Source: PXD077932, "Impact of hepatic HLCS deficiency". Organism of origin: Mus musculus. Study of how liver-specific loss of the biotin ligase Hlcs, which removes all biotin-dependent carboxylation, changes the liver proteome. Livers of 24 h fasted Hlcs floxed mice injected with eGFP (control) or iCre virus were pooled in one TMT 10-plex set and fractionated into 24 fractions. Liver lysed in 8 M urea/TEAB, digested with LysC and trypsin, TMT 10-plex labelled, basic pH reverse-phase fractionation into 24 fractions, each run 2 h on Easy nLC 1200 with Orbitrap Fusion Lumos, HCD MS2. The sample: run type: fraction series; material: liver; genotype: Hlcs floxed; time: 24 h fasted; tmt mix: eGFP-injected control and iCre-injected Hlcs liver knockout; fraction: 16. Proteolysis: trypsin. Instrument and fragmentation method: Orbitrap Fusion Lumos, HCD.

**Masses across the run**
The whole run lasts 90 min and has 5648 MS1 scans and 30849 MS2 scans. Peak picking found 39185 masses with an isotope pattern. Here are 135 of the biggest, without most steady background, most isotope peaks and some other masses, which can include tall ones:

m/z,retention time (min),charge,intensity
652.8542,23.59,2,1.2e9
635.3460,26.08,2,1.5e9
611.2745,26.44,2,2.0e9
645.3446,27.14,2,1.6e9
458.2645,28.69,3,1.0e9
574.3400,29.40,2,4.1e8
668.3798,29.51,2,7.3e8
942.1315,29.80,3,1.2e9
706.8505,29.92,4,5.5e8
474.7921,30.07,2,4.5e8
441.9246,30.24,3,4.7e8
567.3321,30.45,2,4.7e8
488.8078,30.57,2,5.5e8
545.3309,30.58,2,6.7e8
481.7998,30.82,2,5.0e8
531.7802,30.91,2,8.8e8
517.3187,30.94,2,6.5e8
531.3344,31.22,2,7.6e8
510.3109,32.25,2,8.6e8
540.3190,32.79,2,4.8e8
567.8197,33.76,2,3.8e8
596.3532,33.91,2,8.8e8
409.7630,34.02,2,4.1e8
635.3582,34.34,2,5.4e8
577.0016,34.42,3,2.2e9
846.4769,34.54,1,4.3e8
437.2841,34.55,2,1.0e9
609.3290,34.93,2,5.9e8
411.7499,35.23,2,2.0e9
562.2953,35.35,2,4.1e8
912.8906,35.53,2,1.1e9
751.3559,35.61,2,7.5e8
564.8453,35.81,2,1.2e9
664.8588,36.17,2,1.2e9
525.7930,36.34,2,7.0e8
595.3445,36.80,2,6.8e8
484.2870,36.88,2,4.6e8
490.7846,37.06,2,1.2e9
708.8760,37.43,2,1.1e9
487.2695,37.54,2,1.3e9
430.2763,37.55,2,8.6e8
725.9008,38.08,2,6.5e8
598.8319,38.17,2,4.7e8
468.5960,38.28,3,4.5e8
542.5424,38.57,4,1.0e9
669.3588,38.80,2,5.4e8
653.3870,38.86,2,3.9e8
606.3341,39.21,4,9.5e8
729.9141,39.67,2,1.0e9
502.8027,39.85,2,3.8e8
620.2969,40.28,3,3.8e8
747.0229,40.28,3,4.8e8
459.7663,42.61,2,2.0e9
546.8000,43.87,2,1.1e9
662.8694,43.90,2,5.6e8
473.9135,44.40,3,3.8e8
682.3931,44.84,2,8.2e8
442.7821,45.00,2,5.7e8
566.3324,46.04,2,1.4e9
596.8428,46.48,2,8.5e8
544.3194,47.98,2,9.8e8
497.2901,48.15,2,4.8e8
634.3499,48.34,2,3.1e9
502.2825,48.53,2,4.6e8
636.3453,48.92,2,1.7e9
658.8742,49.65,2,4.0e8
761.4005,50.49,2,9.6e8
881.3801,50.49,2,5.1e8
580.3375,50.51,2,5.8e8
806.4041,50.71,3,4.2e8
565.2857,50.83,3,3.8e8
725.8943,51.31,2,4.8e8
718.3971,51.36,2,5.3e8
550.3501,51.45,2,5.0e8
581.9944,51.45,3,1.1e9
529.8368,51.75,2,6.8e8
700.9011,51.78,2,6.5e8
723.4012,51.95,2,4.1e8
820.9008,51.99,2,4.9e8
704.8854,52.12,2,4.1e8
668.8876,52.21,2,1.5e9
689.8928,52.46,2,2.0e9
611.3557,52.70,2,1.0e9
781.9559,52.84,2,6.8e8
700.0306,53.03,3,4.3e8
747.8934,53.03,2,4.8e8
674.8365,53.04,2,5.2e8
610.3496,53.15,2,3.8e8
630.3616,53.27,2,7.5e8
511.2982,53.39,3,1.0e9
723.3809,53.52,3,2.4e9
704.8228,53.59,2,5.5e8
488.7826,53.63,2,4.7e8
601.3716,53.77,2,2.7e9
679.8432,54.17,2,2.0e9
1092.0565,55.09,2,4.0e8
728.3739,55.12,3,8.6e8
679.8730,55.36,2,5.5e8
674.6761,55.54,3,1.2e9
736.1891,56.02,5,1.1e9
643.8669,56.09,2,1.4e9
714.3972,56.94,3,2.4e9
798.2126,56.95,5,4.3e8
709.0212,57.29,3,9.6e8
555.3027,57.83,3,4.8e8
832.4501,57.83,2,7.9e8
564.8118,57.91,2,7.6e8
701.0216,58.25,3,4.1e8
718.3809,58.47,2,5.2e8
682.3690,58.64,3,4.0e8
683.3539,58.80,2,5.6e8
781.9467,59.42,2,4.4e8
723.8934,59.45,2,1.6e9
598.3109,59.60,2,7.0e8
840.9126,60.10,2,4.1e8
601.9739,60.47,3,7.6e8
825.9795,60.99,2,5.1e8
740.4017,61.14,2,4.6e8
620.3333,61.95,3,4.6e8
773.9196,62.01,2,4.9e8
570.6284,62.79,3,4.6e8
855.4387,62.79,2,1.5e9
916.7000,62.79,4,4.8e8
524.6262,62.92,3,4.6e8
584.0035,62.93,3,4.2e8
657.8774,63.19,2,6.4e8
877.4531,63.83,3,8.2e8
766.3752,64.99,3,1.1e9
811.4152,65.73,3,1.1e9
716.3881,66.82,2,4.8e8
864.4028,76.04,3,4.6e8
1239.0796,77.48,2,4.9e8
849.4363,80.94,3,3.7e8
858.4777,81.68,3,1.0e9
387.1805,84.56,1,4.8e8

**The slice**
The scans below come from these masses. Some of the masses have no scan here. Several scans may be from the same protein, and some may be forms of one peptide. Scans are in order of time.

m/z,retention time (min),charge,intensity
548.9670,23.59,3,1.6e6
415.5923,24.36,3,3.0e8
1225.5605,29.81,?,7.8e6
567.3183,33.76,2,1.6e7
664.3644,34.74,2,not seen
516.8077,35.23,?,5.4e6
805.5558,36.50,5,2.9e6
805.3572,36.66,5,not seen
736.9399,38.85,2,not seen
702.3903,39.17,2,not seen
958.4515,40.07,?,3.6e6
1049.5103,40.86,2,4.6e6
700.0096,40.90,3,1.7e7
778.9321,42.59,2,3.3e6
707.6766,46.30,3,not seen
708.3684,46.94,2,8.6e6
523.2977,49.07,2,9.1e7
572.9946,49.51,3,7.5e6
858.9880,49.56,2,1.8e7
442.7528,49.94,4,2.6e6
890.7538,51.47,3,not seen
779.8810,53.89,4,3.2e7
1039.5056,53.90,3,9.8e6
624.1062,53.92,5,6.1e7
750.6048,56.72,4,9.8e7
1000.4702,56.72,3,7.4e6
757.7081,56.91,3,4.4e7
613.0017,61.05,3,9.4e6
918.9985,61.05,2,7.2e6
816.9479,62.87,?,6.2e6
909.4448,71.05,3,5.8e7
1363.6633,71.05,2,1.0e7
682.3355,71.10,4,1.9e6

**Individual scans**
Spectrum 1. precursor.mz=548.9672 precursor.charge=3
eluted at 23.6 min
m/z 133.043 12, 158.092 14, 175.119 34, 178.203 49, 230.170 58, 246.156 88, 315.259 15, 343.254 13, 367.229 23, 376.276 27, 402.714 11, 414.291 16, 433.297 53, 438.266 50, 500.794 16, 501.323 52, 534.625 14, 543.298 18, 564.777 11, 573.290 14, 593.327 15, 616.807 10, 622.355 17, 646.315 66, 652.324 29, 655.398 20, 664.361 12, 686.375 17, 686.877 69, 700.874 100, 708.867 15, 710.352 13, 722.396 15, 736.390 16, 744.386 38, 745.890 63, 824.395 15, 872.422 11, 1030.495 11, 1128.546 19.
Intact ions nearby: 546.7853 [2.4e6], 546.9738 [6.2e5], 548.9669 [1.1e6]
Assignments: 175.119 (y(1) +R), 246.156 (y(2) +A), 646.315 (y(6)), 343.254 (b(1) +(tmt)-L), 414.291 (b(2) +A), 501.323 (b(3) +S), 655.398 (b(5) +PG), 158.092 (y(1)-17), 872.422 (y(8)-17), 1030.495 (y(10)-17), 315.259 (a(1)), 230.170 (whole tag)
Proposed sequence: (tmt)-LASPGTSRPSSEAR (0.99)

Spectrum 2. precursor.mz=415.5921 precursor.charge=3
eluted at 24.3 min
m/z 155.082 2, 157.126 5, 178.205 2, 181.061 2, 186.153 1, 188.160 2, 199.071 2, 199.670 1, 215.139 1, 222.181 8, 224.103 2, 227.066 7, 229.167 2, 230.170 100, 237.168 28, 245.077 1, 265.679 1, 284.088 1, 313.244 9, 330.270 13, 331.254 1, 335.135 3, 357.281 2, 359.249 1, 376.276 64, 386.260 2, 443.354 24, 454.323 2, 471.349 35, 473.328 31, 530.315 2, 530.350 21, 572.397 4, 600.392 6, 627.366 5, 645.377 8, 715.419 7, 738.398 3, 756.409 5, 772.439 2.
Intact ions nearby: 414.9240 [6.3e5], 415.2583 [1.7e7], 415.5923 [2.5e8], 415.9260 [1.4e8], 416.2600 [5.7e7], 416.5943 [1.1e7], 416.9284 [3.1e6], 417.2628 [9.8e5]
Assignments: 376.276 (y(1) +K(tmt)), 473.328 (y(2) +P), 237.168 (y(2)^2+), 530.350 (y(3) +G), 265.679 (y(3)^2+), 645.377 (y(4) +D), 471.349 (b(2) +K(tmt)L), 600.392 (b(3) +E), 715.419 (b(4) +D), 772.439 (b(5) +G), 359.249 (y(1)-17), 627.366 (y(4)-18), 756.409 (y(5)-18), 454.323 (b(2)-17), 330.270 (a(1)), 443.354 (a(2)), 572.397 (a(3)), 155.082 (internal GP), 227.066 (internal ED-18), 245.077 (internal ED), 230.170 (whole tag)
Proposed sequence: K(tmt)LEDGPK(tmt) (0.70)

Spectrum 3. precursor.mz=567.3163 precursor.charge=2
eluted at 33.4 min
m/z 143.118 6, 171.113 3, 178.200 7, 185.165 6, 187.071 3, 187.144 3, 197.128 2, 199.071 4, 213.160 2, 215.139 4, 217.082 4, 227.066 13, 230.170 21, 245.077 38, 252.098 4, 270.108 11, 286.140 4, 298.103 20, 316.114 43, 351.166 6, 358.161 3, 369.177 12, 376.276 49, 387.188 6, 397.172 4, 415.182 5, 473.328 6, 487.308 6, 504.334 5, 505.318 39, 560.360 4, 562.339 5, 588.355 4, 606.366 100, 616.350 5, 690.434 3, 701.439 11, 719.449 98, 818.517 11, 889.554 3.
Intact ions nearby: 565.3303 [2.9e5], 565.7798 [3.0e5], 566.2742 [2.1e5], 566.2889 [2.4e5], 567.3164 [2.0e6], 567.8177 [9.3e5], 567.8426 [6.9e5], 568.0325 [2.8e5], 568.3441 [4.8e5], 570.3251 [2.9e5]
Assignments: 376.276 (y(1) +K(tmt)), 505.318 (y(2) +E), 606.366 (y(3) +T), 719.449 (y(4) +L), 818.517 (y(5) +V), 889.554 (y(6) +A), 245.077 (b(2) +ED), 316.114 (b(3) +A), 415.182 (b(4) +V), 487.308 (y(2)-18), 588.355 (y(3)-18), 701.439 (y(4)-18), 227.066 (b(2)-18), 298.103 (b(3)-18), 397.172 (b(4)-18), 217.082 (a(2)), 387.188 (a(4)), 143.118 (internal AV-28), 171.113 (internal AV), 185.165 (internal VL-28), 187.071 (internal DA), 187.144 (internal LT-28), 197.128 (internal LT-18), 213.160 (internal VL), 215.139 (internal LT), 286.140 (internal DAV), 230.170 (whole tag)
Proposed sequence: EDAVLTEK(tmt) (0.99)

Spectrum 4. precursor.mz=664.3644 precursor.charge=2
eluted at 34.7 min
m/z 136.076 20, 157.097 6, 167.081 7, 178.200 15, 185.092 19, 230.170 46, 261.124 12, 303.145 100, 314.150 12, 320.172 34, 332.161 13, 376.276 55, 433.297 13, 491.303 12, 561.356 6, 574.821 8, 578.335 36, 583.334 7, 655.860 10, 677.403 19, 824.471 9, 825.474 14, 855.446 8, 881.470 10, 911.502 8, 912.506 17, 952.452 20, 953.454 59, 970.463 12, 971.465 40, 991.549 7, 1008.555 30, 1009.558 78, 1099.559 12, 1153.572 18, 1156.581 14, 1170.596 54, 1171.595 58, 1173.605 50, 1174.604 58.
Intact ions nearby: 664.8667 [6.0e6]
Assignments: 376.276 (y(1) +K(tmt)), 491.303 (y(2) +D), 578.335 (y(3) +S), 677.403 (y(4) +V), 824.471 (y(5) +F), 911.502 (y(6) +S), 1008.555 (y(7) +P), 320.172 (b(2) +YR), 952.452 (b(8)), 303.145 (b(2)-17), 314.150 (internal PSF-18), 332.161 (internal PSF), 136.076 (Imm-Y), 230.170 (whole tag)
Proposed sequence: YRPSFVSDK(tmt) (0.99)

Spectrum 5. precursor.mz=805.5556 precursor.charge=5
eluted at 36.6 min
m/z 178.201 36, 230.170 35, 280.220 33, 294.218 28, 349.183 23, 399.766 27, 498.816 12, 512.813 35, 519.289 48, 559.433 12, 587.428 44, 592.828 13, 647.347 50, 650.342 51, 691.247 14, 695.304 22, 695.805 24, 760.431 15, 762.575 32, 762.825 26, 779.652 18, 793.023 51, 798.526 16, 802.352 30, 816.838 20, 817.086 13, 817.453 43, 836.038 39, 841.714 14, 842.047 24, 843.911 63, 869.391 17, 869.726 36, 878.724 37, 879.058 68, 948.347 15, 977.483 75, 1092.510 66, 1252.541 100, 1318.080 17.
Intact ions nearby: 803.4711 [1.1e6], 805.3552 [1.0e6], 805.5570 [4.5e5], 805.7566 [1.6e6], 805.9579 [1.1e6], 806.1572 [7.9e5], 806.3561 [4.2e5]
Assignments: 349.183 (y(3) +SSR), 519.289 (y(5) +GL), 647.347 (y(6) +Q), 760.431 (y(7) +L), 817.453 (y(8) +G), 977.483 (y(9) +C(cam)), 1092.510 (y(10) +D), 1252.541 (y(11) +C(cam)), 695.304 (y(12)^2+ +H), 587.428 (b(1) +(tmt)-K(tmt)), 294.218 (b(1)^2+), 798.526 (b(3) +PN), 399.766 (b(3)^2+), 512.813 (b(5)^2+ +PE), 592.828 (b(6)^2+ +C(cam)), 650.342 (b(7)^2+ +D), 843.911 (b(11)^2+), 1318.080 (b(19)^2+), 879.058 (b(19)^3+), 559.433 (a(1)), 230.170 (whole tag), 695.805 (y(12)^2+ isotope)
Proposed sequence: (tmt)-K(tmt)PNPEC(cam)DGQSDC(cam)R(cit)DGSDEQHC(cam)DC(cam)GLQGLSSR (0.70) / (tmt)-K(tmt)PNPEC(cam)DGQSDC(cam)RDGSDEQHC(cam)DC(cam)GLQGLSSR at M+1 (0.15)
Either deamidation, or the instrument picked a heavier isotope.

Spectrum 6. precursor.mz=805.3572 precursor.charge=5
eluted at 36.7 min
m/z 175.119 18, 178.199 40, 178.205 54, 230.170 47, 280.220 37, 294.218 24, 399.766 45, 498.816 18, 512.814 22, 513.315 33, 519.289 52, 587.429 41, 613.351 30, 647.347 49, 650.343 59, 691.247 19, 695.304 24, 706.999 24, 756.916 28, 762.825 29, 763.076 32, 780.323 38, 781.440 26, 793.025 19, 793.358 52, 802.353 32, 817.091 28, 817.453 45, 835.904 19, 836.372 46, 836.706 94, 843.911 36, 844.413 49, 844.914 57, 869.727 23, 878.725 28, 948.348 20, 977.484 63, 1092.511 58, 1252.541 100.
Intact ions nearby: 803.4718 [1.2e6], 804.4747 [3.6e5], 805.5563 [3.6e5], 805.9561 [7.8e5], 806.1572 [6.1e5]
Assignments: 175.119 (y(1) +R), 519.289 (y(5)), 647.347 (y(6) +Q), 817.453 (y(8) +GL), 977.484 (y(9) +C(cam)), 1092.511 (y(10) +D), 1252.541 (y(11) +C(cam)), 695.304 (y(12)^2+ +H), 587.429 (b(1) +(tmt)-K(tmt)), 294.218 (b(1)^2+), 399.766 (b(3)^2+ +PN), 512.814 (b(5)^2+ +PE), 650.343 (b(7)^2+ +C(cam)D), 843.911 (b(11)^2+), 793.025 (b(17)^3+), 878.725 (b(19)^3+ +EQ), 230.170 (whole tag), 793.358 (b(17)^3+ isotope), 844.413 (b(11)^2+ isotope), 844.914 (b(11)^2+ 2nd isotope)
Proposed sequence: (tmt)-K(tmt)PNPEC(cam)DGQSDC(cam)RDGSDEQHC(cam)DC(cam)GLQGLSSR (0.90)

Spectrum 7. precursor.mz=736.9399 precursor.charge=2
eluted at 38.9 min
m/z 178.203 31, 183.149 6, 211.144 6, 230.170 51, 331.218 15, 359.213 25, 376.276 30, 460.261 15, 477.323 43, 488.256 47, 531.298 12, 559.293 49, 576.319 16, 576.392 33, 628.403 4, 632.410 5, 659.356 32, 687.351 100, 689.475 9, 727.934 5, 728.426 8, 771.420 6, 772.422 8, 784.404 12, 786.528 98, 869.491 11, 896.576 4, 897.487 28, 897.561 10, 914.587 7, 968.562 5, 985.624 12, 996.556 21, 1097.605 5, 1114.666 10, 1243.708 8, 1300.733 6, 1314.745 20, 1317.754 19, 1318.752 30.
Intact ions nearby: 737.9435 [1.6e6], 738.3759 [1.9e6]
Assignments: 376.276 (y(1) +K(tmt)), 477.323 (y(2) +T), 576.392 (y(3) +V), 689.475 (y(4) +I), 786.528 (y(5) +P), 914.587 (y(6) +Q), 985.624 (y(7) +A), 1114.666 (y(8) +E), 359.213 (b(1) +(tmt)-E), 488.256 (b(2) +E), 559.293 (b(3) +A), 687.351 (b(4) +Q), 784.404 (b(5) +P), 897.487 (b(6) +I), 996.556 (b(7) +V), 1097.605 (b(8) +T), 896.576 (y(6)-18), 897.561 (y(6)-17), 331.218 (a(1)), 460.261 (a(2)), 531.298 (a(3)), 659.356 (a(4)), 869.491 (a(6)), 968.562 (a(7)), 727.934 (p-18^2+), 728.426 (p-17^2+), 183.149 (internal PI-28), 211.144 (internal PI), 230.170 (whole tag)
Proposed sequence: (tmt)-EEAQPIVTK(tmt) (0.99)

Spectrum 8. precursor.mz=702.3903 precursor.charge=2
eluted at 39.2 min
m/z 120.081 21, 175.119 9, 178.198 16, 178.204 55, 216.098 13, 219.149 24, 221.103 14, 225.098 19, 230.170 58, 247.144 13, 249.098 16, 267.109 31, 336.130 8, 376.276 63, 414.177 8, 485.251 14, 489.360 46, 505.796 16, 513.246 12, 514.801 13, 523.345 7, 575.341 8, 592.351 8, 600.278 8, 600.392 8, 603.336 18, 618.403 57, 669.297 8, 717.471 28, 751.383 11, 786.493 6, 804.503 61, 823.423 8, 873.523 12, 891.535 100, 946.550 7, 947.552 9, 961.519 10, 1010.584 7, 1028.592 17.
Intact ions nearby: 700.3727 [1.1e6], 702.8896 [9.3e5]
Assignments: 376.276 (y(1) +K(tmt)), 489.360 (y(2) +L), 618.403 (y(3) +E), 717.471 (y(4) +V), 804.503 (y(5) +S), 891.535 (y(6) +S), 1028.592 (y(7) +H), 514.801 (y(7)^2+), 247.144 (b(2) +VF), 513.246 (b(4) +EH), 600.278 (b(5) +S), 600.392 (y(3)-18), 786.493 (y(5)-18), 873.523 (y(6)-18), 1010.584 (y(7)-18), 505.796 (y(7)-18^2+), 669.297 (b(6)-18), 219.149 (a(2)), 485.251 (a(4)), 225.098 (internal HS), 249.098 (internal EH-18), 267.109 (internal EH), 414.177 (internal FEH), 120.081 (Imm-F), 230.170 (whole tag)
Proposed sequence: VFEHSSVELK(tmt) (0.99)

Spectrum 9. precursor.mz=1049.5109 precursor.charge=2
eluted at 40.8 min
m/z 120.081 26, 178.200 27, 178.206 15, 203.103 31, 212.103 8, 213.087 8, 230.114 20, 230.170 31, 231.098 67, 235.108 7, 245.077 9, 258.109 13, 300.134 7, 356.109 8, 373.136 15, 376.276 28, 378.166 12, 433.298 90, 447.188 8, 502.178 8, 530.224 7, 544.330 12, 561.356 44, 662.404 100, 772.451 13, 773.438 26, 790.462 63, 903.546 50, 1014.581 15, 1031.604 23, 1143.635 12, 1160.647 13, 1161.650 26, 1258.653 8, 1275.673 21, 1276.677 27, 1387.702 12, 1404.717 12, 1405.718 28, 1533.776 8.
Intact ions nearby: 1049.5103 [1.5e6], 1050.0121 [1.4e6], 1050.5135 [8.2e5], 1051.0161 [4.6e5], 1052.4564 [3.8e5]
Assignments: 376.276 (y(1) +K(tmt)), 433.298 (y(2) +G), 561.356 (y(3) +Q), 662.404 (y(4) +T), 790.462 (y(5) +Q), 903.546 (y(6) +L), 1031.604 (y(7) +Q), 1160.647 (y(8) +E), 1275.673 (y(9) +D), 1404.717 (y(10) +E), 231.098 (b(2) +TE), 378.166 (b(3) +F), 544.330 (y(3)-17), 772.451 (y(5)-18), 773.438 (y(5)-17), 1014.581 (y(7)-17), 1258.653 (y(9)-17), 1387.702 (y(10)-17), 213.087 (b(2)-18), 447.188 (b(4)-18), 203.103 (a(2)), 212.103 (internal TQ-18), 230.114 (internal TQ), 235.108 (internal FS), 245.077 (internal ED), 258.109 (internal QE), 373.136 (internal QED), 502.178 (internal QEDE), 120.081 (Imm-F), 230.170 (whole tag), 1276.677 (y(9) isotope)
Proposed sequence: TEFSTQEDEQLQTQGK(tmt) (0.99)

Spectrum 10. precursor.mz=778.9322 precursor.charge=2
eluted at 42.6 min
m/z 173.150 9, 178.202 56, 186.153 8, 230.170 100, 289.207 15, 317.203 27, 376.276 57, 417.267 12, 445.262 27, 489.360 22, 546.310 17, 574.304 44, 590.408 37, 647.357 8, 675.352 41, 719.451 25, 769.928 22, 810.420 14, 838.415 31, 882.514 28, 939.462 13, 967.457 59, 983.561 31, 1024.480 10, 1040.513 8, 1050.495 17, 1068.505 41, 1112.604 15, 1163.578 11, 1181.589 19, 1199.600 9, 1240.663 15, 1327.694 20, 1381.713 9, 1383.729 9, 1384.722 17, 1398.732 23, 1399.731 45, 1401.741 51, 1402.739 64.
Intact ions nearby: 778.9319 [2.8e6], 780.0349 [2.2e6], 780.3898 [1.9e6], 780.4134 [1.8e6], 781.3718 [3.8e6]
Assignments: 376.276 (y(1) +K(tmt)), 489.360 (y(2) +L), 590.408 (y(3) +T), 719.451 (y(4) +E), 882.514 (y(5) +Y), 983.561 (y(6) +T), 1112.604 (y(7) +E), 1240.663 (y(8) +Q), 317.203 (b(1) +(tmt)-S), 445.262 (b(2) +Q), 574.304 (b(3) +E), 675.352 (b(4) +T), 838.415 (b(5) +Y), 967.457 (b(6) +E), 1068.505 (b(7) +T), 1181.589 (b(8) +L), 1050.495 (b(7)-18), 1163.578 (b(8)-18), 289.207 (a(1)), 417.267 (a(2)), 546.310 (a(3)), 647.357 (a(4)), 810.420 (a(5)), 939.462 (a(6)), 1040.513 (a(7)), 769.928 (p-18^2+), 230.170 (whole tag)
Proposed sequence: (tmt)-SQETYETLK(tmt) (0.99)

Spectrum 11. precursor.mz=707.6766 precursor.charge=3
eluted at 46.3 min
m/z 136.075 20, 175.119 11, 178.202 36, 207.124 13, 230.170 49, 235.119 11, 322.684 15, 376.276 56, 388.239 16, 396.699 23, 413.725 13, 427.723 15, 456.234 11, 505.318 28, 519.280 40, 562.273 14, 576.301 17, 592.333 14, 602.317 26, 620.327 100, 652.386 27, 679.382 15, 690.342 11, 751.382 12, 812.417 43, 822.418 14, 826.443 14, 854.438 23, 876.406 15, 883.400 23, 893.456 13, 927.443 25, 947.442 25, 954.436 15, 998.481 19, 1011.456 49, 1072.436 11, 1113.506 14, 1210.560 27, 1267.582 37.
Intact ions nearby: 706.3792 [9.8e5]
Assignments: 376.276 (y(1) +K(tmt)), 505.318 (y(2) +E), 652.386 (y(3) +F), 812.417 (y(4) +C(cam)), 927.443 (y(5) +D), 998.481 (y(6) +A), 1113.506 (y(7) +D), 1210.560 (y(8) +P), 1267.582 (y(9) +G), 388.239 (b(2) +(tmt)-SA), 519.280 (b(3) +M), 620.327 (b(4) +T), 854.438 (b(6) +PH), 427.723 (b(6)^2+), 456.234 (b(7)^2+ +G), 562.273 (b(9)^2+ +PD), 602.317 (b(4)-18), 893.456 (b(7)-18), 592.333 (a(4)), 826.443 (a(6)), 207.124 (internal PH-28), 235.119 (internal PH), 230.170 (whole tag)
Proposed sequence: (tmt)-SAMTPHGPDADC(cam)FEK(tmt) (0.99)

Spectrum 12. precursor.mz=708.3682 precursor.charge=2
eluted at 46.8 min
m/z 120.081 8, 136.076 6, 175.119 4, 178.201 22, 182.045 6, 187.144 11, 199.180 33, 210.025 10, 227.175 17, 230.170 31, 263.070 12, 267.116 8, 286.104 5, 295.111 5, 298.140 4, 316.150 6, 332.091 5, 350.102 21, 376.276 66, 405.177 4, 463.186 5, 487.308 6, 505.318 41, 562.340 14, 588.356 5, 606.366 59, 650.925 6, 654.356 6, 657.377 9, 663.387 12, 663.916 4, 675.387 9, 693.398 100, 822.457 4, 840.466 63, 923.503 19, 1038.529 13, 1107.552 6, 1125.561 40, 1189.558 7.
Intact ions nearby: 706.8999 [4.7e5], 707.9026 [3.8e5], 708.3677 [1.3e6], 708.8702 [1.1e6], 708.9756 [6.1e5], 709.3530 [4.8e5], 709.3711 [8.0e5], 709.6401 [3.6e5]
Assignments: 376.276 (y(1) +K(tmt)), 505.318 (y(2) +E), 606.366 (y(3) +T), 693.398 (y(4) +S), 840.466 (y(5) +F), 1189.558 (y(8) +SDM(ox)), 227.175 (b(2) +IL), 487.308 (y(2)-18), 588.356 (y(3)-18), 675.387 (y(4)-18), 822.457 (y(5)-18), 923.503 (y(6)-64), 1038.529 (y(7)-64), 1125.561 (y(8)-64), 199.180 (a(2)), 263.070 (internal DM(ox)), 267.116 (internal M(ox)F-28), 295.111 (internal M(ox)F), 298.140 (internal LSD-18), 316.150 (internal LSD), 332.091 (internal SDM(ox)-18), 350.102 (internal SDM(ox)), 463.186 (internal LSDM(ox)), 120.081 (Imm-F), 230.170 (whole tag)
Proposed sequence: ILSDM(ox)FSTEK(tmt) (0.99)

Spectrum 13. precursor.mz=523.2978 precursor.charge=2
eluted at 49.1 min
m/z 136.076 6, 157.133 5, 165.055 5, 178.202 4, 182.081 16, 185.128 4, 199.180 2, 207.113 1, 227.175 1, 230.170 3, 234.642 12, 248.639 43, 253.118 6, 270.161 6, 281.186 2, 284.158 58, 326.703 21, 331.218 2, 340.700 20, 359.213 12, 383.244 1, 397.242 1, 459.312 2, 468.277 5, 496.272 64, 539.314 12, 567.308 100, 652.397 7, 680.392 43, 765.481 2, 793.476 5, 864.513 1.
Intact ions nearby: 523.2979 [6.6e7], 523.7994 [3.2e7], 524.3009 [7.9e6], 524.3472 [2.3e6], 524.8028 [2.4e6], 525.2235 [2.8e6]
Assignments: 182.081 (y(1) +Y), 253.118 (y(2) +A), 359.213 (b(1) +(tmt)-E), 496.272 (b(2) +H), 567.308 (b(3) +A), 680.392 (b(4) +L), 340.700 (b(4)^2+), 793.476 (b(5) +L), 397.242 (b(5)^2+), 864.513 (b(6) +A), 331.218 (a(1)), 468.277 (a(2)), 539.314 (a(3)), 652.397 (a(4)), 765.481 (a(5)), 157.133 (internal AL-28), 185.128 (internal AL), 199.180 (internal LL-28), 227.175 (internal LL), 136.076 (Imm-Y), 230.170 (whole tag)
Proposed sequence: (tmt)-EHALLAY (0.99)

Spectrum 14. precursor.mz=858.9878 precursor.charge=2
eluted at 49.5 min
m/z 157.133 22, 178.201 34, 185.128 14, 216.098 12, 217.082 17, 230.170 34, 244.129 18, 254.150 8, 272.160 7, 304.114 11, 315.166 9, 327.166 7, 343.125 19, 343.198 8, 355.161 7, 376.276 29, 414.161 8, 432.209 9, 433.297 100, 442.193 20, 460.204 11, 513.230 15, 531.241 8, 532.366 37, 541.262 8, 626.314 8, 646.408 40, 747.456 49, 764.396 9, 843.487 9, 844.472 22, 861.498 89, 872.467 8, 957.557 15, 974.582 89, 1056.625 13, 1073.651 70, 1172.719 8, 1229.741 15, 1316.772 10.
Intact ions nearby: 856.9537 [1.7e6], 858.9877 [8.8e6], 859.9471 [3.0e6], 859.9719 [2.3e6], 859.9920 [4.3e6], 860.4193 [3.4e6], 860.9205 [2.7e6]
Assignments: 376.276 (y(1) +K(tmt)), 433.297 (y(2) +G), 532.366 (y(3) +V), 646.408 (y(4) +N), 747.456 (y(5) +T), 861.498 (y(6) +N), 974.582 (y(7) +I), 1073.651 (y(8) +V), 1172.719 (y(9) +V), 1229.741 (y(10) +G), 1316.772 (y(11) +S), 185.128 (b(2) +AI), 272.160 (b(3) +S), 843.487 (y(6)-18), 844.472 (y(6)-17), 957.557 (y(7)-17), 1056.625 (y(8)-17), 254.150 (b(3)-18), 626.314 (b(7)-18), 157.133 (a(2)), 216.098 (internal NT), 217.082 (internal SE), 244.129 (internal SGV), 304.114 (internal SES), 315.166 (internal TNV), 343.198 (internal SGVV), 230.170 (whole tag)
Proposed sequence: AISESGVVINTNVGK(tmt) (0.99)

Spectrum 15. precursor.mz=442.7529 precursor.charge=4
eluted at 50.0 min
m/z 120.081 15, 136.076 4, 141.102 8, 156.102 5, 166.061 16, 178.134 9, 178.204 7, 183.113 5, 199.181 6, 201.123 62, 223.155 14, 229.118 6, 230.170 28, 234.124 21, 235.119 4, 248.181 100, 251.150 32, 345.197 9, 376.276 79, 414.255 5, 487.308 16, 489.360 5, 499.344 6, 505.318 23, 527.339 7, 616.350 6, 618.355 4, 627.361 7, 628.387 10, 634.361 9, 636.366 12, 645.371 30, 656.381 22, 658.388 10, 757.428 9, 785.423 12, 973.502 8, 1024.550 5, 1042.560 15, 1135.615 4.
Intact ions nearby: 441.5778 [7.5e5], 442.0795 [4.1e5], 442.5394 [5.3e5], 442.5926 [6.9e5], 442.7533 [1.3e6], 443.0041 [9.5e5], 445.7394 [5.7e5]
Assignments: 376.276 (y(1) +K(tmt)), 505.318 (y(2) +E), 634.361 (y(3) +E), 345.197 (b(1) +(tmt)-D), 487.308 (y(2)-18), 616.350 (y(3)-18), 1042.560 (y(7)-18), 230.170 (whole tag)
Proposed sequence: (tmt)-DLLHPSLEEEK(tmt) (0.90)

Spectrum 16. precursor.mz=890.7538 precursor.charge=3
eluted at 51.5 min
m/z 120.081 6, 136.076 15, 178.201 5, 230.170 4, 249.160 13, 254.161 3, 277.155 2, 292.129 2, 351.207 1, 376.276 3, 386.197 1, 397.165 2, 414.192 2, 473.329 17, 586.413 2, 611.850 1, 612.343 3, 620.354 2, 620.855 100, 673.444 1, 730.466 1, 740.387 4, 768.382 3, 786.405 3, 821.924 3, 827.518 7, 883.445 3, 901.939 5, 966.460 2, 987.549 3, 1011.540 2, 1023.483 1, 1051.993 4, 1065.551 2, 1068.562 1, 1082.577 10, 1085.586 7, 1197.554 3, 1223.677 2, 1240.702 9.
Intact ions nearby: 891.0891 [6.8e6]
Assignments: 376.276 (y(1) +K(tmt)), 473.329 (y(2) +P), 586.413 (y(3) +L), 673.444 (y(4) +S), 730.466 (y(5) +G), 827.518 (y(6) +P), 987.549 (y(7) +C(cam)), 1240.702 (y(9) +PR), 620.855 (y(9)^2+), 786.405 (y(12)^2+ +SED), 821.924 (y(13)^2+ +A), 901.939 (y(14)^2+ +C(cam)), 966.460 (y(15)^2+ +E), 1023.483 (y(16)^2+ +N), 1051.993 (y(17)^2+ +G), 1197.554 (y(20)^2+ +SGF), 277.155 (b(2) +YI), 1223.677 (y(9)-17), 611.850 (y(9)-18^2+), 612.343 (y(9)-17^2+), 249.160 (a(2)), 254.161 (internal PR), 292.129 (internal SGF), 414.192 (internal PRC(cam)), 120.081 (Imm-F), 136.076 (Imm-Y), 230.170 (whole tag)
Proposed sequence: YISGFGNEC(cam)ASEDPRC(cam)PGSLPK(tmt) (0.99)

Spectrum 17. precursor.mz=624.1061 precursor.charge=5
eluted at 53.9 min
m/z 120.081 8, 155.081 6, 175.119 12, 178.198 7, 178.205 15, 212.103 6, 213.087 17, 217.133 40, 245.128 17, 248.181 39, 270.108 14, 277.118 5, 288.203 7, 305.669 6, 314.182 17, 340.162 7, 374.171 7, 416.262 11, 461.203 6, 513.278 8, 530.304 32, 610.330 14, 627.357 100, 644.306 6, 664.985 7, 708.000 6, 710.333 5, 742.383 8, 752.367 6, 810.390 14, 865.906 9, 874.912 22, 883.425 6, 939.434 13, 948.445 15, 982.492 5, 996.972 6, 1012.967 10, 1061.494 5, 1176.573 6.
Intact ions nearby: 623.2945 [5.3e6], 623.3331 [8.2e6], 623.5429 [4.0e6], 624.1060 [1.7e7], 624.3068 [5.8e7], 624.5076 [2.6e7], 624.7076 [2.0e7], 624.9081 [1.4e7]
Assignments: 175.119 (y(1) +R), 288.203 (y(2) +L), 416.262 (y(3) +Q), 530.304 (y(4) +N), 627.357 (y(5) +P), 314.182 (y(5)^2+), 742.383 (y(6) +D), 996.972 (b(15)^2+), 664.985 (b(15)^3+), 1061.494 (b(16)^2+ +E), 708.000 (b(16)^3+), 513.278 (y(4)-17), 610.330 (y(5)-17), 305.669 (y(5)-17^2+), 155.081 (internal GP), 212.103 (internal PN), 213.087 (internal PD), 270.108 (internal GPD), 277.118 (internal FE), 340.162 (internal PNQ), 120.081 (Imm-F)
Proposed sequence: (tmt)-PFESIDQGHVTHNWDEVGPDPNQLR (0.90)

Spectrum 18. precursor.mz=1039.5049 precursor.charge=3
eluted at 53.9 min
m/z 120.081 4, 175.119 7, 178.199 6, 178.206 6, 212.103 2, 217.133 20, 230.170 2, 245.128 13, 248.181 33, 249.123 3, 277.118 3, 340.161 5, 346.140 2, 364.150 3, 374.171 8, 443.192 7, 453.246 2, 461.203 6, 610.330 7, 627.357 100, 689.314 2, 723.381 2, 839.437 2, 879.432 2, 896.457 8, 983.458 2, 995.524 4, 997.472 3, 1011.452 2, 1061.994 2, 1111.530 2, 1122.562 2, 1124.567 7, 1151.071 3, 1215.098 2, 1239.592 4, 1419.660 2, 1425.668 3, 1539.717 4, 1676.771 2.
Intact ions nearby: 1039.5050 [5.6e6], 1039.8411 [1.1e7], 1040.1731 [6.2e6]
Assignments: 175.119 (y(1) +R), 627.357 (y(5)), 839.437 (y(7) +PD), 896.457 (y(8) +G), 995.524 (y(9) +V), 1124.567 (y(10) +E), 1239.592 (y(11) +D), 1425.668 (y(12) +W), 1539.717 (y(13) +N), 1676.771 (y(14) +H), 610.330 (y(5)-17), 879.432 (y(8)-17), 212.103 (internal PN), 249.123 (internal FE-28), 277.118 (internal FE), 340.161 (internal PNQ), 346.140 (internal FES-18), 364.150 (internal FES), 453.246 (internal PNQL), 120.081 (Imm-F), 230.170 (whole tag)
Proposed sequence: (tmt)-PFESIDQGHVTHNWDEVGPDPNQLR (0.90)

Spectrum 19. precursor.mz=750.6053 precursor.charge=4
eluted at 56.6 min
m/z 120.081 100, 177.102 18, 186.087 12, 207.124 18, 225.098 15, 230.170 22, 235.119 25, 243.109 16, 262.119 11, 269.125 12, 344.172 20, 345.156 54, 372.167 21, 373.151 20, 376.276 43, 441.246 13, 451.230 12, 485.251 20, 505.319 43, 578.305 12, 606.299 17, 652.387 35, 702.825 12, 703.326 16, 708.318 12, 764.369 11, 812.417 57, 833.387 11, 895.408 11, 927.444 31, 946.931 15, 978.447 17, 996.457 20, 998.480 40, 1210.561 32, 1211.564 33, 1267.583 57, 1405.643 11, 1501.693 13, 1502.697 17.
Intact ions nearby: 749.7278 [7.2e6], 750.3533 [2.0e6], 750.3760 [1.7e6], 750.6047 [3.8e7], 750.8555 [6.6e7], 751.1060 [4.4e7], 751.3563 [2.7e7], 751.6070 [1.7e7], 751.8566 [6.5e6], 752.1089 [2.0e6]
Compared with scan 11, this peptide measures about 878.38 Da heavier. The peaks in common include scan 11's y(1), y(2), y(3), y(4), y(5), y(6), y(8) and y(9).
Assignments: 376.276 (y(1) +K(tmt)), 505.319 (y(2) +E), 652.387 (y(3) +F), 812.417 (y(4) +C(cam)), 927.444 (y(5) +D), 998.480 (y(6) +A), 1210.561 (y(8) +PD), 1267.583 (y(9) +G), 702.825 (y(10)^2+ +H), 1501.693 (y(11) +P), 186.087 (b(2) +QG), 243.109 (b(3) +G), 225.098 (b(3)-18), 372.167 (b(4)-18), 373.151 (b(4)-17), 485.251 (b(5)-18), 207.124 (internal PH-28), 235.119 (internal PH), 262.119 (internal GGF), 269.125 (internal PGGG), 120.081 (Imm-F), 230.170 (whole tag), 703.326 (y(10)^2+ isotope), 1211.564 (y(8) isotope), 1502.697 (y(11) isotope)
Proposed sequence: QGGFLPGGGSLHSAMTPHGPDADC(cam)FEK(tmt) (0.90)

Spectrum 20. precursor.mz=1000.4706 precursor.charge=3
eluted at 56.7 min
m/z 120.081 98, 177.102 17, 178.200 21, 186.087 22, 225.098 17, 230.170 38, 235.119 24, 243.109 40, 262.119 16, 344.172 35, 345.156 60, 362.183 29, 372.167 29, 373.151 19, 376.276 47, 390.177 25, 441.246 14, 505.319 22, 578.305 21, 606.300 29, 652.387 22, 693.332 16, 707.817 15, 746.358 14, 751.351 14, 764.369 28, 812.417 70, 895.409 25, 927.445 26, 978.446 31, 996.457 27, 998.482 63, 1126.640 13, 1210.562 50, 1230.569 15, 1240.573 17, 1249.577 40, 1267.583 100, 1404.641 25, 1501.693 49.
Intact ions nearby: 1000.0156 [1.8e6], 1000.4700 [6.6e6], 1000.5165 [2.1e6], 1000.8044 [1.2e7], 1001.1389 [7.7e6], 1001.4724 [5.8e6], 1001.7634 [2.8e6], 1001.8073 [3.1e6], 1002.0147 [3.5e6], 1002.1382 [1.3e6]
Same neutral mass as scan 19, in a different charge state and at about the same time. Recurring here: that scan's y(2), y(3), y(4), y(5), y(6), y(8), y(9) and y(11).
Assignments: 376.276 (y(1) +K(tmt)), 505.319 (y(2) +E), 652.387 (y(3) +F), 812.417 (y(4) +C(cam)), 927.445 (y(5) +D), 998.482 (y(6) +A), 1210.562 (y(8) +PD), 1267.583 (y(9) +G), 1404.641 (y(10) +H), 1501.693 (y(11) +P), 751.351 (y(11)^2+), 186.087 (b(2) +QG), 243.109 (b(3) +G), 390.177 (b(4) +F), 1240.573 (y(22)-17^2+), 225.098 (b(3)-18), 372.167 (b(4)-18), 373.151 (b(4)-17), 362.183 (a(4)), 235.119 (internal PH), 262.119 (internal GGF), 120.081 (Imm-F), 230.170 (whole tag)
Proposed sequence: QGGFLPGGGSLHSAMTPHGPDADC(cam)FEK(tmt) (0.99)

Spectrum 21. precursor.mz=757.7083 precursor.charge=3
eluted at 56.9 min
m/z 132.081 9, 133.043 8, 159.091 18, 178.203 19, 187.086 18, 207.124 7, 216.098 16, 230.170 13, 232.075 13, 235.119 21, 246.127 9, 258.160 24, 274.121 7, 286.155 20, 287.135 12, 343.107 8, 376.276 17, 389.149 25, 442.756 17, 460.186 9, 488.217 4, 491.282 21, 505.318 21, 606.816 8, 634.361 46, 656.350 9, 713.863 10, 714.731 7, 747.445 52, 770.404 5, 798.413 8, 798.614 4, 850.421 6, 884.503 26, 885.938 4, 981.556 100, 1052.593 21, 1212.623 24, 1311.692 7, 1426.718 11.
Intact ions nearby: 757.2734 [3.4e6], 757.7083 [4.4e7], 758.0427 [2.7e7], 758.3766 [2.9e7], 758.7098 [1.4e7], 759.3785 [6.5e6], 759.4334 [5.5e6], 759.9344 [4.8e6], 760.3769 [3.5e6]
Assignments: 376.276 (y(1) +K(tmt)), 505.318 (y(2) +E), 634.361 (y(3) +E), 747.445 (y(4) +L), 884.503 (y(5) +H), 442.756 (y(5)^2+), 981.556 (y(6) +P), 491.282 (y(6)^2+), 1052.593 (y(7) +A), 1212.623 (y(8) +C(cam)), 606.816 (y(8)^2+), 1311.692 (y(9) +V), 656.350 (y(9)^2+), 1426.718 (y(10) +D), 713.863 (y(10)^2+), 770.404 (y(11)^2+ +L), 850.421 (y(12)^2+ +C(cam)), 885.938 (y(13)^2+ +A), 286.155 (b(2) +VW), 258.160 (a(2)), 207.124 (internal PH-28), 216.098 (internal SQ), 232.075 (internal AC(cam)), 235.119 (internal PH), 246.127 (internal C(cam)L-28), 274.121 (internal C(cam)L), 287.135 (internal SQA), 389.149 (internal C(cam)LD), 460.186 (internal AC(cam)LD), 488.217 (internal C(cam)LDV), 133.043 (Imm-C(cam)), 159.091 (Imm-W), 230.170 (whole tag)
Proposed sequence: VWSQAC(cam)LDVC(cam)APHLEEK(tmt) (0.99)

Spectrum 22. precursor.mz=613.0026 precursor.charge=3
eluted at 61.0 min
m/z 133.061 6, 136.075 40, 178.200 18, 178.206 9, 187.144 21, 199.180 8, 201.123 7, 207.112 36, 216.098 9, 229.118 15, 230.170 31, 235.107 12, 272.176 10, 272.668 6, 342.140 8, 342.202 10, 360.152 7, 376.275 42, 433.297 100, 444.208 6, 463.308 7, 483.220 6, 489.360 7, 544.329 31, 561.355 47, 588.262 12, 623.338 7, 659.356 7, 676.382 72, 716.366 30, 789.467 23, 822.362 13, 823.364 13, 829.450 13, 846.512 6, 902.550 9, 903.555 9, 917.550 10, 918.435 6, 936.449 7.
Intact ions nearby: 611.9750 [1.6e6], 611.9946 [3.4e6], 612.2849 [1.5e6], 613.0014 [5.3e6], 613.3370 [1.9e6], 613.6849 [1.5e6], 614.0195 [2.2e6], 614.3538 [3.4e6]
Assignments: 376.275 (y(1) +K(tmt)), 433.297 (y(2) +G), 561.355 (y(3) +Q), 676.382 (y(4) +D), 789.467 (y(5) +I), 902.550 (y(6) +L), 235.107 (b(2) +AY), 822.362 (b(8)), 544.329 (y(3)-17), 272.668 (y(3)-17^2+), 659.356 (y(4)-17), 207.112 (a(2)), 201.123 (internal ID-28), 216.098 (internal SQ), 229.118 (internal ID), 342.202 (internal IDI), 360.152 (internal SGSQ), 444.208 (internal SQID), 136.075 (Imm-Y), 230.170 (whole tag), 823.364 (b(8) isotope), 903.555 (y(6) isotope)
Proposed sequence: AYSGSQIDILIDQGK(tmt) (0.99)

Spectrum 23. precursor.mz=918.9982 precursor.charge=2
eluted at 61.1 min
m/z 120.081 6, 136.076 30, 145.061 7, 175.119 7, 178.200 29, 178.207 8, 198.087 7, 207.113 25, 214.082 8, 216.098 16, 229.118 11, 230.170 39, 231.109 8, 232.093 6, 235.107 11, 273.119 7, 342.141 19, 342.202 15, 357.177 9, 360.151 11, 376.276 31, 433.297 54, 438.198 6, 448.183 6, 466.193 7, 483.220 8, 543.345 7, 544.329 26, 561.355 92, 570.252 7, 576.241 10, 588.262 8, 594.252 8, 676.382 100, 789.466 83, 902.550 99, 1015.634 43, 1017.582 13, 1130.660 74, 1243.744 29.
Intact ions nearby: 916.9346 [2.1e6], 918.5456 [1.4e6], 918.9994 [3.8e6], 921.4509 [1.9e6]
The same neutral mass as scan 22, in a different charge state and at about the same time. Recurring here: that scan's b(2), y(1), y(2), y(3), y(4), y(5) and y(6).
Assignments: 376.276 (y(1) +K(tmt)), 433.297 (y(2) +G), 561.355 (y(3) +Q), 676.382 (y(4) +D), 789.466 (y(5) +I), 902.550 (y(6) +L), 1015.634 (y(7) +I), 1130.660 (y(8) +D), 1243.744 (y(9) +I), 235.107 (b(2) +AY), 466.193 (b(5) +SGS), 594.252 (b(6) +Q), 543.345 (y(3)-18), 544.329 (y(3)-17), 448.183 (b(5)-18), 576.241 (b(6)-18), 207.113 (a(2)), 438.198 (a(5)), 145.061 (internal SG), 198.087 (internal SQ-18), 214.082 (internal SGS-18), 216.098 (internal SQ), 229.118 (internal ID), 232.093 (internal SGS), 273.119 (internal GSQ), 342.202 (internal IDI), 357.177 (internal QID), 360.151 (internal SGSQ), 136.076 (Imm-Y), 230.170 (whole tag)
Proposed sequence: AYSGSQIDILIDQGK(tmt) (0.99)

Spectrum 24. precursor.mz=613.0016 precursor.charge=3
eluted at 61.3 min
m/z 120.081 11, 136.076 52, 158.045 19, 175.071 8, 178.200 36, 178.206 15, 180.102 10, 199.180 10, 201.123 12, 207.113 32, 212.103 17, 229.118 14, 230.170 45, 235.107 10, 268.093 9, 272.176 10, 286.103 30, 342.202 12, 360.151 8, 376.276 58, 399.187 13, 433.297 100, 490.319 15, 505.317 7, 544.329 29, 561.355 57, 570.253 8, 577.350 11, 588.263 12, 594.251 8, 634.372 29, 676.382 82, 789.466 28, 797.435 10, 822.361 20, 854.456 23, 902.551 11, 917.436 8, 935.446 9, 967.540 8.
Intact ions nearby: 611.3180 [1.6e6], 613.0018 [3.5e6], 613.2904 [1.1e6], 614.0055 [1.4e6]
The same neutral mass as scan 23, at another charge and at about the same time. Recurring here: scan 23's b(2), b(6), y(1), y(2), y(3), y(4), y(5) and y(6).
Assignments: 376.276 (y(1) +K(tmt)), 433.297 (y(2) +G), 561.355 (y(3) +Q), 676.382 (y(4) +D), 789.466 (y(5) +I), 902.551 (y(6) +L), 235.107 (b(2) +AY), 594.251 (b(6)), 822.361 (b(8) +ID), 935.446 (b(9) +I), 544.329 (y(3)-17), 917.436 (b(9)-18), 207.113 (a(2)), 201.123 (internal ID-28), 229.118 (internal ID), 342.202 (internal IDI), 360.151 (internal SGSQ), 136.076 (Imm-Y), 230.170 (whole tag)
Proposed sequence: AYSGSQIDILIDQGK(tmt) (0.99)

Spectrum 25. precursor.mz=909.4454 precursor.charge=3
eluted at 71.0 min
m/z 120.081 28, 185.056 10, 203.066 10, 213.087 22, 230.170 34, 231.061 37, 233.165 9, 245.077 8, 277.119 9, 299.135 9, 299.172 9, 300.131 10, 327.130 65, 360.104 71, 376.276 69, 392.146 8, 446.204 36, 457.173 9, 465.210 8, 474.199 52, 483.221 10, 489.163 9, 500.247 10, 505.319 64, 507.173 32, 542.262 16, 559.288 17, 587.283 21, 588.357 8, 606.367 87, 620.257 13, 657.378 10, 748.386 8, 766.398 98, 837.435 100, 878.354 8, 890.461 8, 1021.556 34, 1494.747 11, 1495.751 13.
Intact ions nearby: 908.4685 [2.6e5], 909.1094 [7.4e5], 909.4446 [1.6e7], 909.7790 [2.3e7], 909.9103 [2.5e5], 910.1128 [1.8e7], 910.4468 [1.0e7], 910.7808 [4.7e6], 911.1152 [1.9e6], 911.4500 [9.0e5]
Assignments: 376.276 (y(1) +K(tmt)), 505.319 (y(2) +E), 606.367 (y(3) +T), 766.398 (y(4) +C(cam)), 837.435 (y(5) +A), 1021.556 (y(7) +IA), 1494.747 (y(11)), 231.061 (b(2) +DD), 360.104 (b(3) +E), 507.173 (b(4) +F), 620.257 (b(5) +L), 878.354 (b(8) +SNG), 588.357 (y(3)-18), 748.386 (y(4)-18), 890.461 (y(6)-18), 489.163 (b(4)-18), 203.066 (a(2)), 213.087 (internal PD), 245.077 (internal DE), 277.119 (internal EF), 299.172 (internal GQL), 300.131 (internal NGQ), 327.130 (internal PDN), 392.146 (internal DEF), 474.199 (internal PDNF), 587.283 (internal PDNFI), 120.081 (Imm-F), 230.170 (whole tag), 1495.751 (y(11) isotope)
Proposed sequence: DDEFLSNGQLLPDNFIAAC(cam)TEK(tmt) (0.99)

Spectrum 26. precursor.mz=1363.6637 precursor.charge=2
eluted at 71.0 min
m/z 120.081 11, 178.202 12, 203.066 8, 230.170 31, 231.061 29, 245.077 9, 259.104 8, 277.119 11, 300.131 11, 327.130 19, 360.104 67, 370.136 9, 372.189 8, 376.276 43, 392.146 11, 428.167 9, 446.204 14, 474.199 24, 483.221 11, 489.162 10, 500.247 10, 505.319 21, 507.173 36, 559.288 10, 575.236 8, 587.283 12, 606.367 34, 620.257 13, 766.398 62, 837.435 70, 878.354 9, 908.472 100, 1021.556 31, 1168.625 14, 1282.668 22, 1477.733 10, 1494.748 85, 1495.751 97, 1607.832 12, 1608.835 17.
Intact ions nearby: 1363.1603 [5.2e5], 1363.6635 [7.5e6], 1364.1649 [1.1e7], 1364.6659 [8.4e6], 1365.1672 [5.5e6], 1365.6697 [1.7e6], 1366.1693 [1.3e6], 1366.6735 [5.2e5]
Same neutral mass as scan 25, at another charge and at about the same time. Shared peaks include scan 25's b(8), y(1), y(2), y(3), y(4), y(5), y(7) and y(11).
Assignments: 376.276 (y(1) +K(tmt)), 505.319 (y(2) +E), 606.367 (y(3) +T), 766.398 (y(4) +C(cam)), 837.435 (y(5) +A), 908.472 (y(6) +A), 1021.556 (y(7) +I), 1168.625 (y(8) +F), 1282.668 (y(9) +N), 1494.748 (y(11) +PD), 1607.832 (y(12) +L), 231.061 (b(2) +DD), 360.104 (b(3) +E), 507.173 (b(4) +F), 620.257 (b(5) +L), 878.354 (b(8) +SNG), 1477.733 (y(11)-17), 489.162 (b(4)-18), 203.066 (a(2)), 245.077 (internal DE), 259.104 (internal SNG), 277.119 (internal EF), 300.131 (internal NGQ), 327.130 (internal PDN), 372.189 (internal LSNG), 392.146 (internal DEF), 474.199 (internal PDNF), 587.283 (internal PDNFI), 120.081 (Imm-F), 230.170 (whole tag), 1495.751 (y(11) isotope), 1608.835 (y(12) isotope)
Proposed sequence: DDEFLSNGQLLPDNFIAAC(cam)TEK(tmt) (0.99)

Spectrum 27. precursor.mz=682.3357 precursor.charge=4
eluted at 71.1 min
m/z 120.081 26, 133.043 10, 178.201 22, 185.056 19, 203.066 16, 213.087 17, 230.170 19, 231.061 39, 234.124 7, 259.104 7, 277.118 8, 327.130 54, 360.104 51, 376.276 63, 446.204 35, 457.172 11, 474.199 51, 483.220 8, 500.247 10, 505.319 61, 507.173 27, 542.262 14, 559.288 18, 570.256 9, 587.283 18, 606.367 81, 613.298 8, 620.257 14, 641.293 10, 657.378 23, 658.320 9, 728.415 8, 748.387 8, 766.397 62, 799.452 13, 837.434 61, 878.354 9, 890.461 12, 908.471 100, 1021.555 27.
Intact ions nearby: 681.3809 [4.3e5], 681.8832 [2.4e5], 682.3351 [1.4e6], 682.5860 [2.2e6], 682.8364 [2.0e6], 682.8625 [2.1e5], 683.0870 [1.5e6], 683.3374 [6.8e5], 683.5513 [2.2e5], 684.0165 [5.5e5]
The same neutral mass as scan 25, in a different charge state and at about the same time. The peaks in common include that scan's b(5), b(8), y(1), y(2), y(3), y(4), y(5) and y(7).
Assignments: 376.276 (y(1) +K(tmt)), 505.319 (y(2) +E), 606.367 (y(3) +T), 766.397 (y(4) +C(cam)), 837.434 (y(5) +A), 908.471 (y(6) +A), 1021.555 (y(7) +I), 231.061 (b(2) +DD), 360.104 (b(3) +E), 507.173 (b(4) +F), 620.257 (b(5) +L), 878.354 (b(8) +SNG), 748.387 (y(4)-18), 890.461 (y(6)-18), 203.066 (a(2)), 213.087 (internal PD), 259.104 (internal SNG), 277.118 (internal EF), 327.130 (internal PDN), 474.199 (internal PDNF), 587.283 (internal PDNFI), 658.320 (internal PDNFIA), 120.081 (Imm-F), 133.043 (Imm-C(cam)), 230.170 (whole tag)
Proposed sequence: DDEFLSNGQLLPDNFIAAC(cam)TEK(tmt) (0.99)

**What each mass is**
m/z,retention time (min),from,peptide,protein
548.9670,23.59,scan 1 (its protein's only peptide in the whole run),(tmt)-LASPGTSRPSSEAR,Txnrd3 (rests on one peptide)
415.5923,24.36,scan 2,K(tmt)LEDGPK(tmt) (uncertain),"Eef1a1, if the peptide is right"
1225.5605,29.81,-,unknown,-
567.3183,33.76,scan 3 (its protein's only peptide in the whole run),EDAVLTEK(tmt),Qsox1 (rests on one peptide)
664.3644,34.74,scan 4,YRPSFVSDK(tmt),Ces1c
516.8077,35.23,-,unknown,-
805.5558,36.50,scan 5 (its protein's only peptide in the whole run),(tmt)-K(tmt)PNPEC(cam)DGQSDC(cam)R(cit)DGSDEQHC(cam)DC(cam)GLQGLSSR (uncertain),Tmprss6 (rests on one peptide)
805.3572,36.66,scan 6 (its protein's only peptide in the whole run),(tmt)-K(tmt)PNPEC(cam)DGQSDC(cam)RDGSDEQHC(cam)DC(cam)GLQGLSSR,Tmprss6 (rests on one peptide)
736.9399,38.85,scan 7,(tmt)-EEAQPIVTK(tmt),Hnrnpul2
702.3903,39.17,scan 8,VFEHSSVELK(tmt),Esd
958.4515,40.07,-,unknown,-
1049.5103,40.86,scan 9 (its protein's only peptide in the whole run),TEFSTQEDEQLQTQGK(tmt),Phyhd1 (rests on one peptide)
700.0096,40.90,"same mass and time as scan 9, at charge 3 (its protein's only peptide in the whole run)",TEFSTQEDEQLQTQGK(tmt),Phyhd1 (rests on one peptide)
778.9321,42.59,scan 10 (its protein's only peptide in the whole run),(tmt)-SQETYETLK(tmt),Fcer1g (rests on one peptide)
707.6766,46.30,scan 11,(tmt)-SAMTPHGPDADC(cam)FEK(tmt),Hgd
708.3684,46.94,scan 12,ILSDM(ox)FSTEK(tmt),Ces1c
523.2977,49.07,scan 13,(tmt)-EHALLAY,Eef1a1 (or a close relative)
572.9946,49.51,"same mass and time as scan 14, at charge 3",AISESGVVINTNVGK(tmt),Ces1c
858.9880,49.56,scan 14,AISESGVVINTNVGK(tmt),Ces1c
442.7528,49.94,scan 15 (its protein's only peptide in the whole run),(tmt)-DLLHPSLEEEK(tmt),Rps27l (rests on one peptide)
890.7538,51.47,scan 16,YISGFGNEC(cam)ASEDPRC(cam)PGSLPK(tmt),Hgd
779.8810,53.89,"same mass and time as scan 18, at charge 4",(tmt)-PFESIDQGHVTHNWDEVGPDPNQLR,Hgd
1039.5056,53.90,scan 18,(tmt)-PFESIDQGHVTHNWDEVGPDPNQLR,Hgd
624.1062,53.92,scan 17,(tmt)-PFESIDQGHVTHNWDEVGPDPNQLR,Hgd
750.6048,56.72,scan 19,QGGFLPGGGSLHSAMTPHGPDADC(cam)FEK(tmt),Hgd
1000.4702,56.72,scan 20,QGGFLPGGGSLHSAMTPHGPDADC(cam)FEK(tmt),Hgd
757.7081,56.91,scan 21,VWSQAC(cam)LDVC(cam)APHLEEK(tmt),Xylb
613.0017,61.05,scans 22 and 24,AYSGSQIDILIDQGK(tmt),Esd
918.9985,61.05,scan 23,AYSGSQIDILIDQGK(tmt),Esd
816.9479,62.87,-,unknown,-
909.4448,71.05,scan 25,DDEFLSNGQLLPDNFIAAC(cam)TEK(tmt),Esd
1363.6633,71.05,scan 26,DDEFLSNGQLLPDNFIAAC(cam)TEK(tmt),Esd
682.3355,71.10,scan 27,DDEFLSNGQLLPDNFIAAC(cam)TEK(tmt),Esd

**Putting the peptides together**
- Scans 4, 12 and 14: 3 peptides of Carboxylesterase 1C (Ces1c, P23953). These scans cover residues 96-105, 243-257 and 438-446 of its 554 residues.
- Scans 8, 22, 23, 24, 25, 26 and 27: 3 peptides of S-formylglutathione hydrolase (Esd, Q9R0P3). These scans cover residues 18-27 and 210-246 of its 282 residues.
- Scans 11, 16, 17, 18, 19 and 20: 4 peptides of Homogentisate 1,2-dioxygenase (Hgd, O09173). These scans cover residues 6-27, 72-96 and 354-380 of its 445 residues.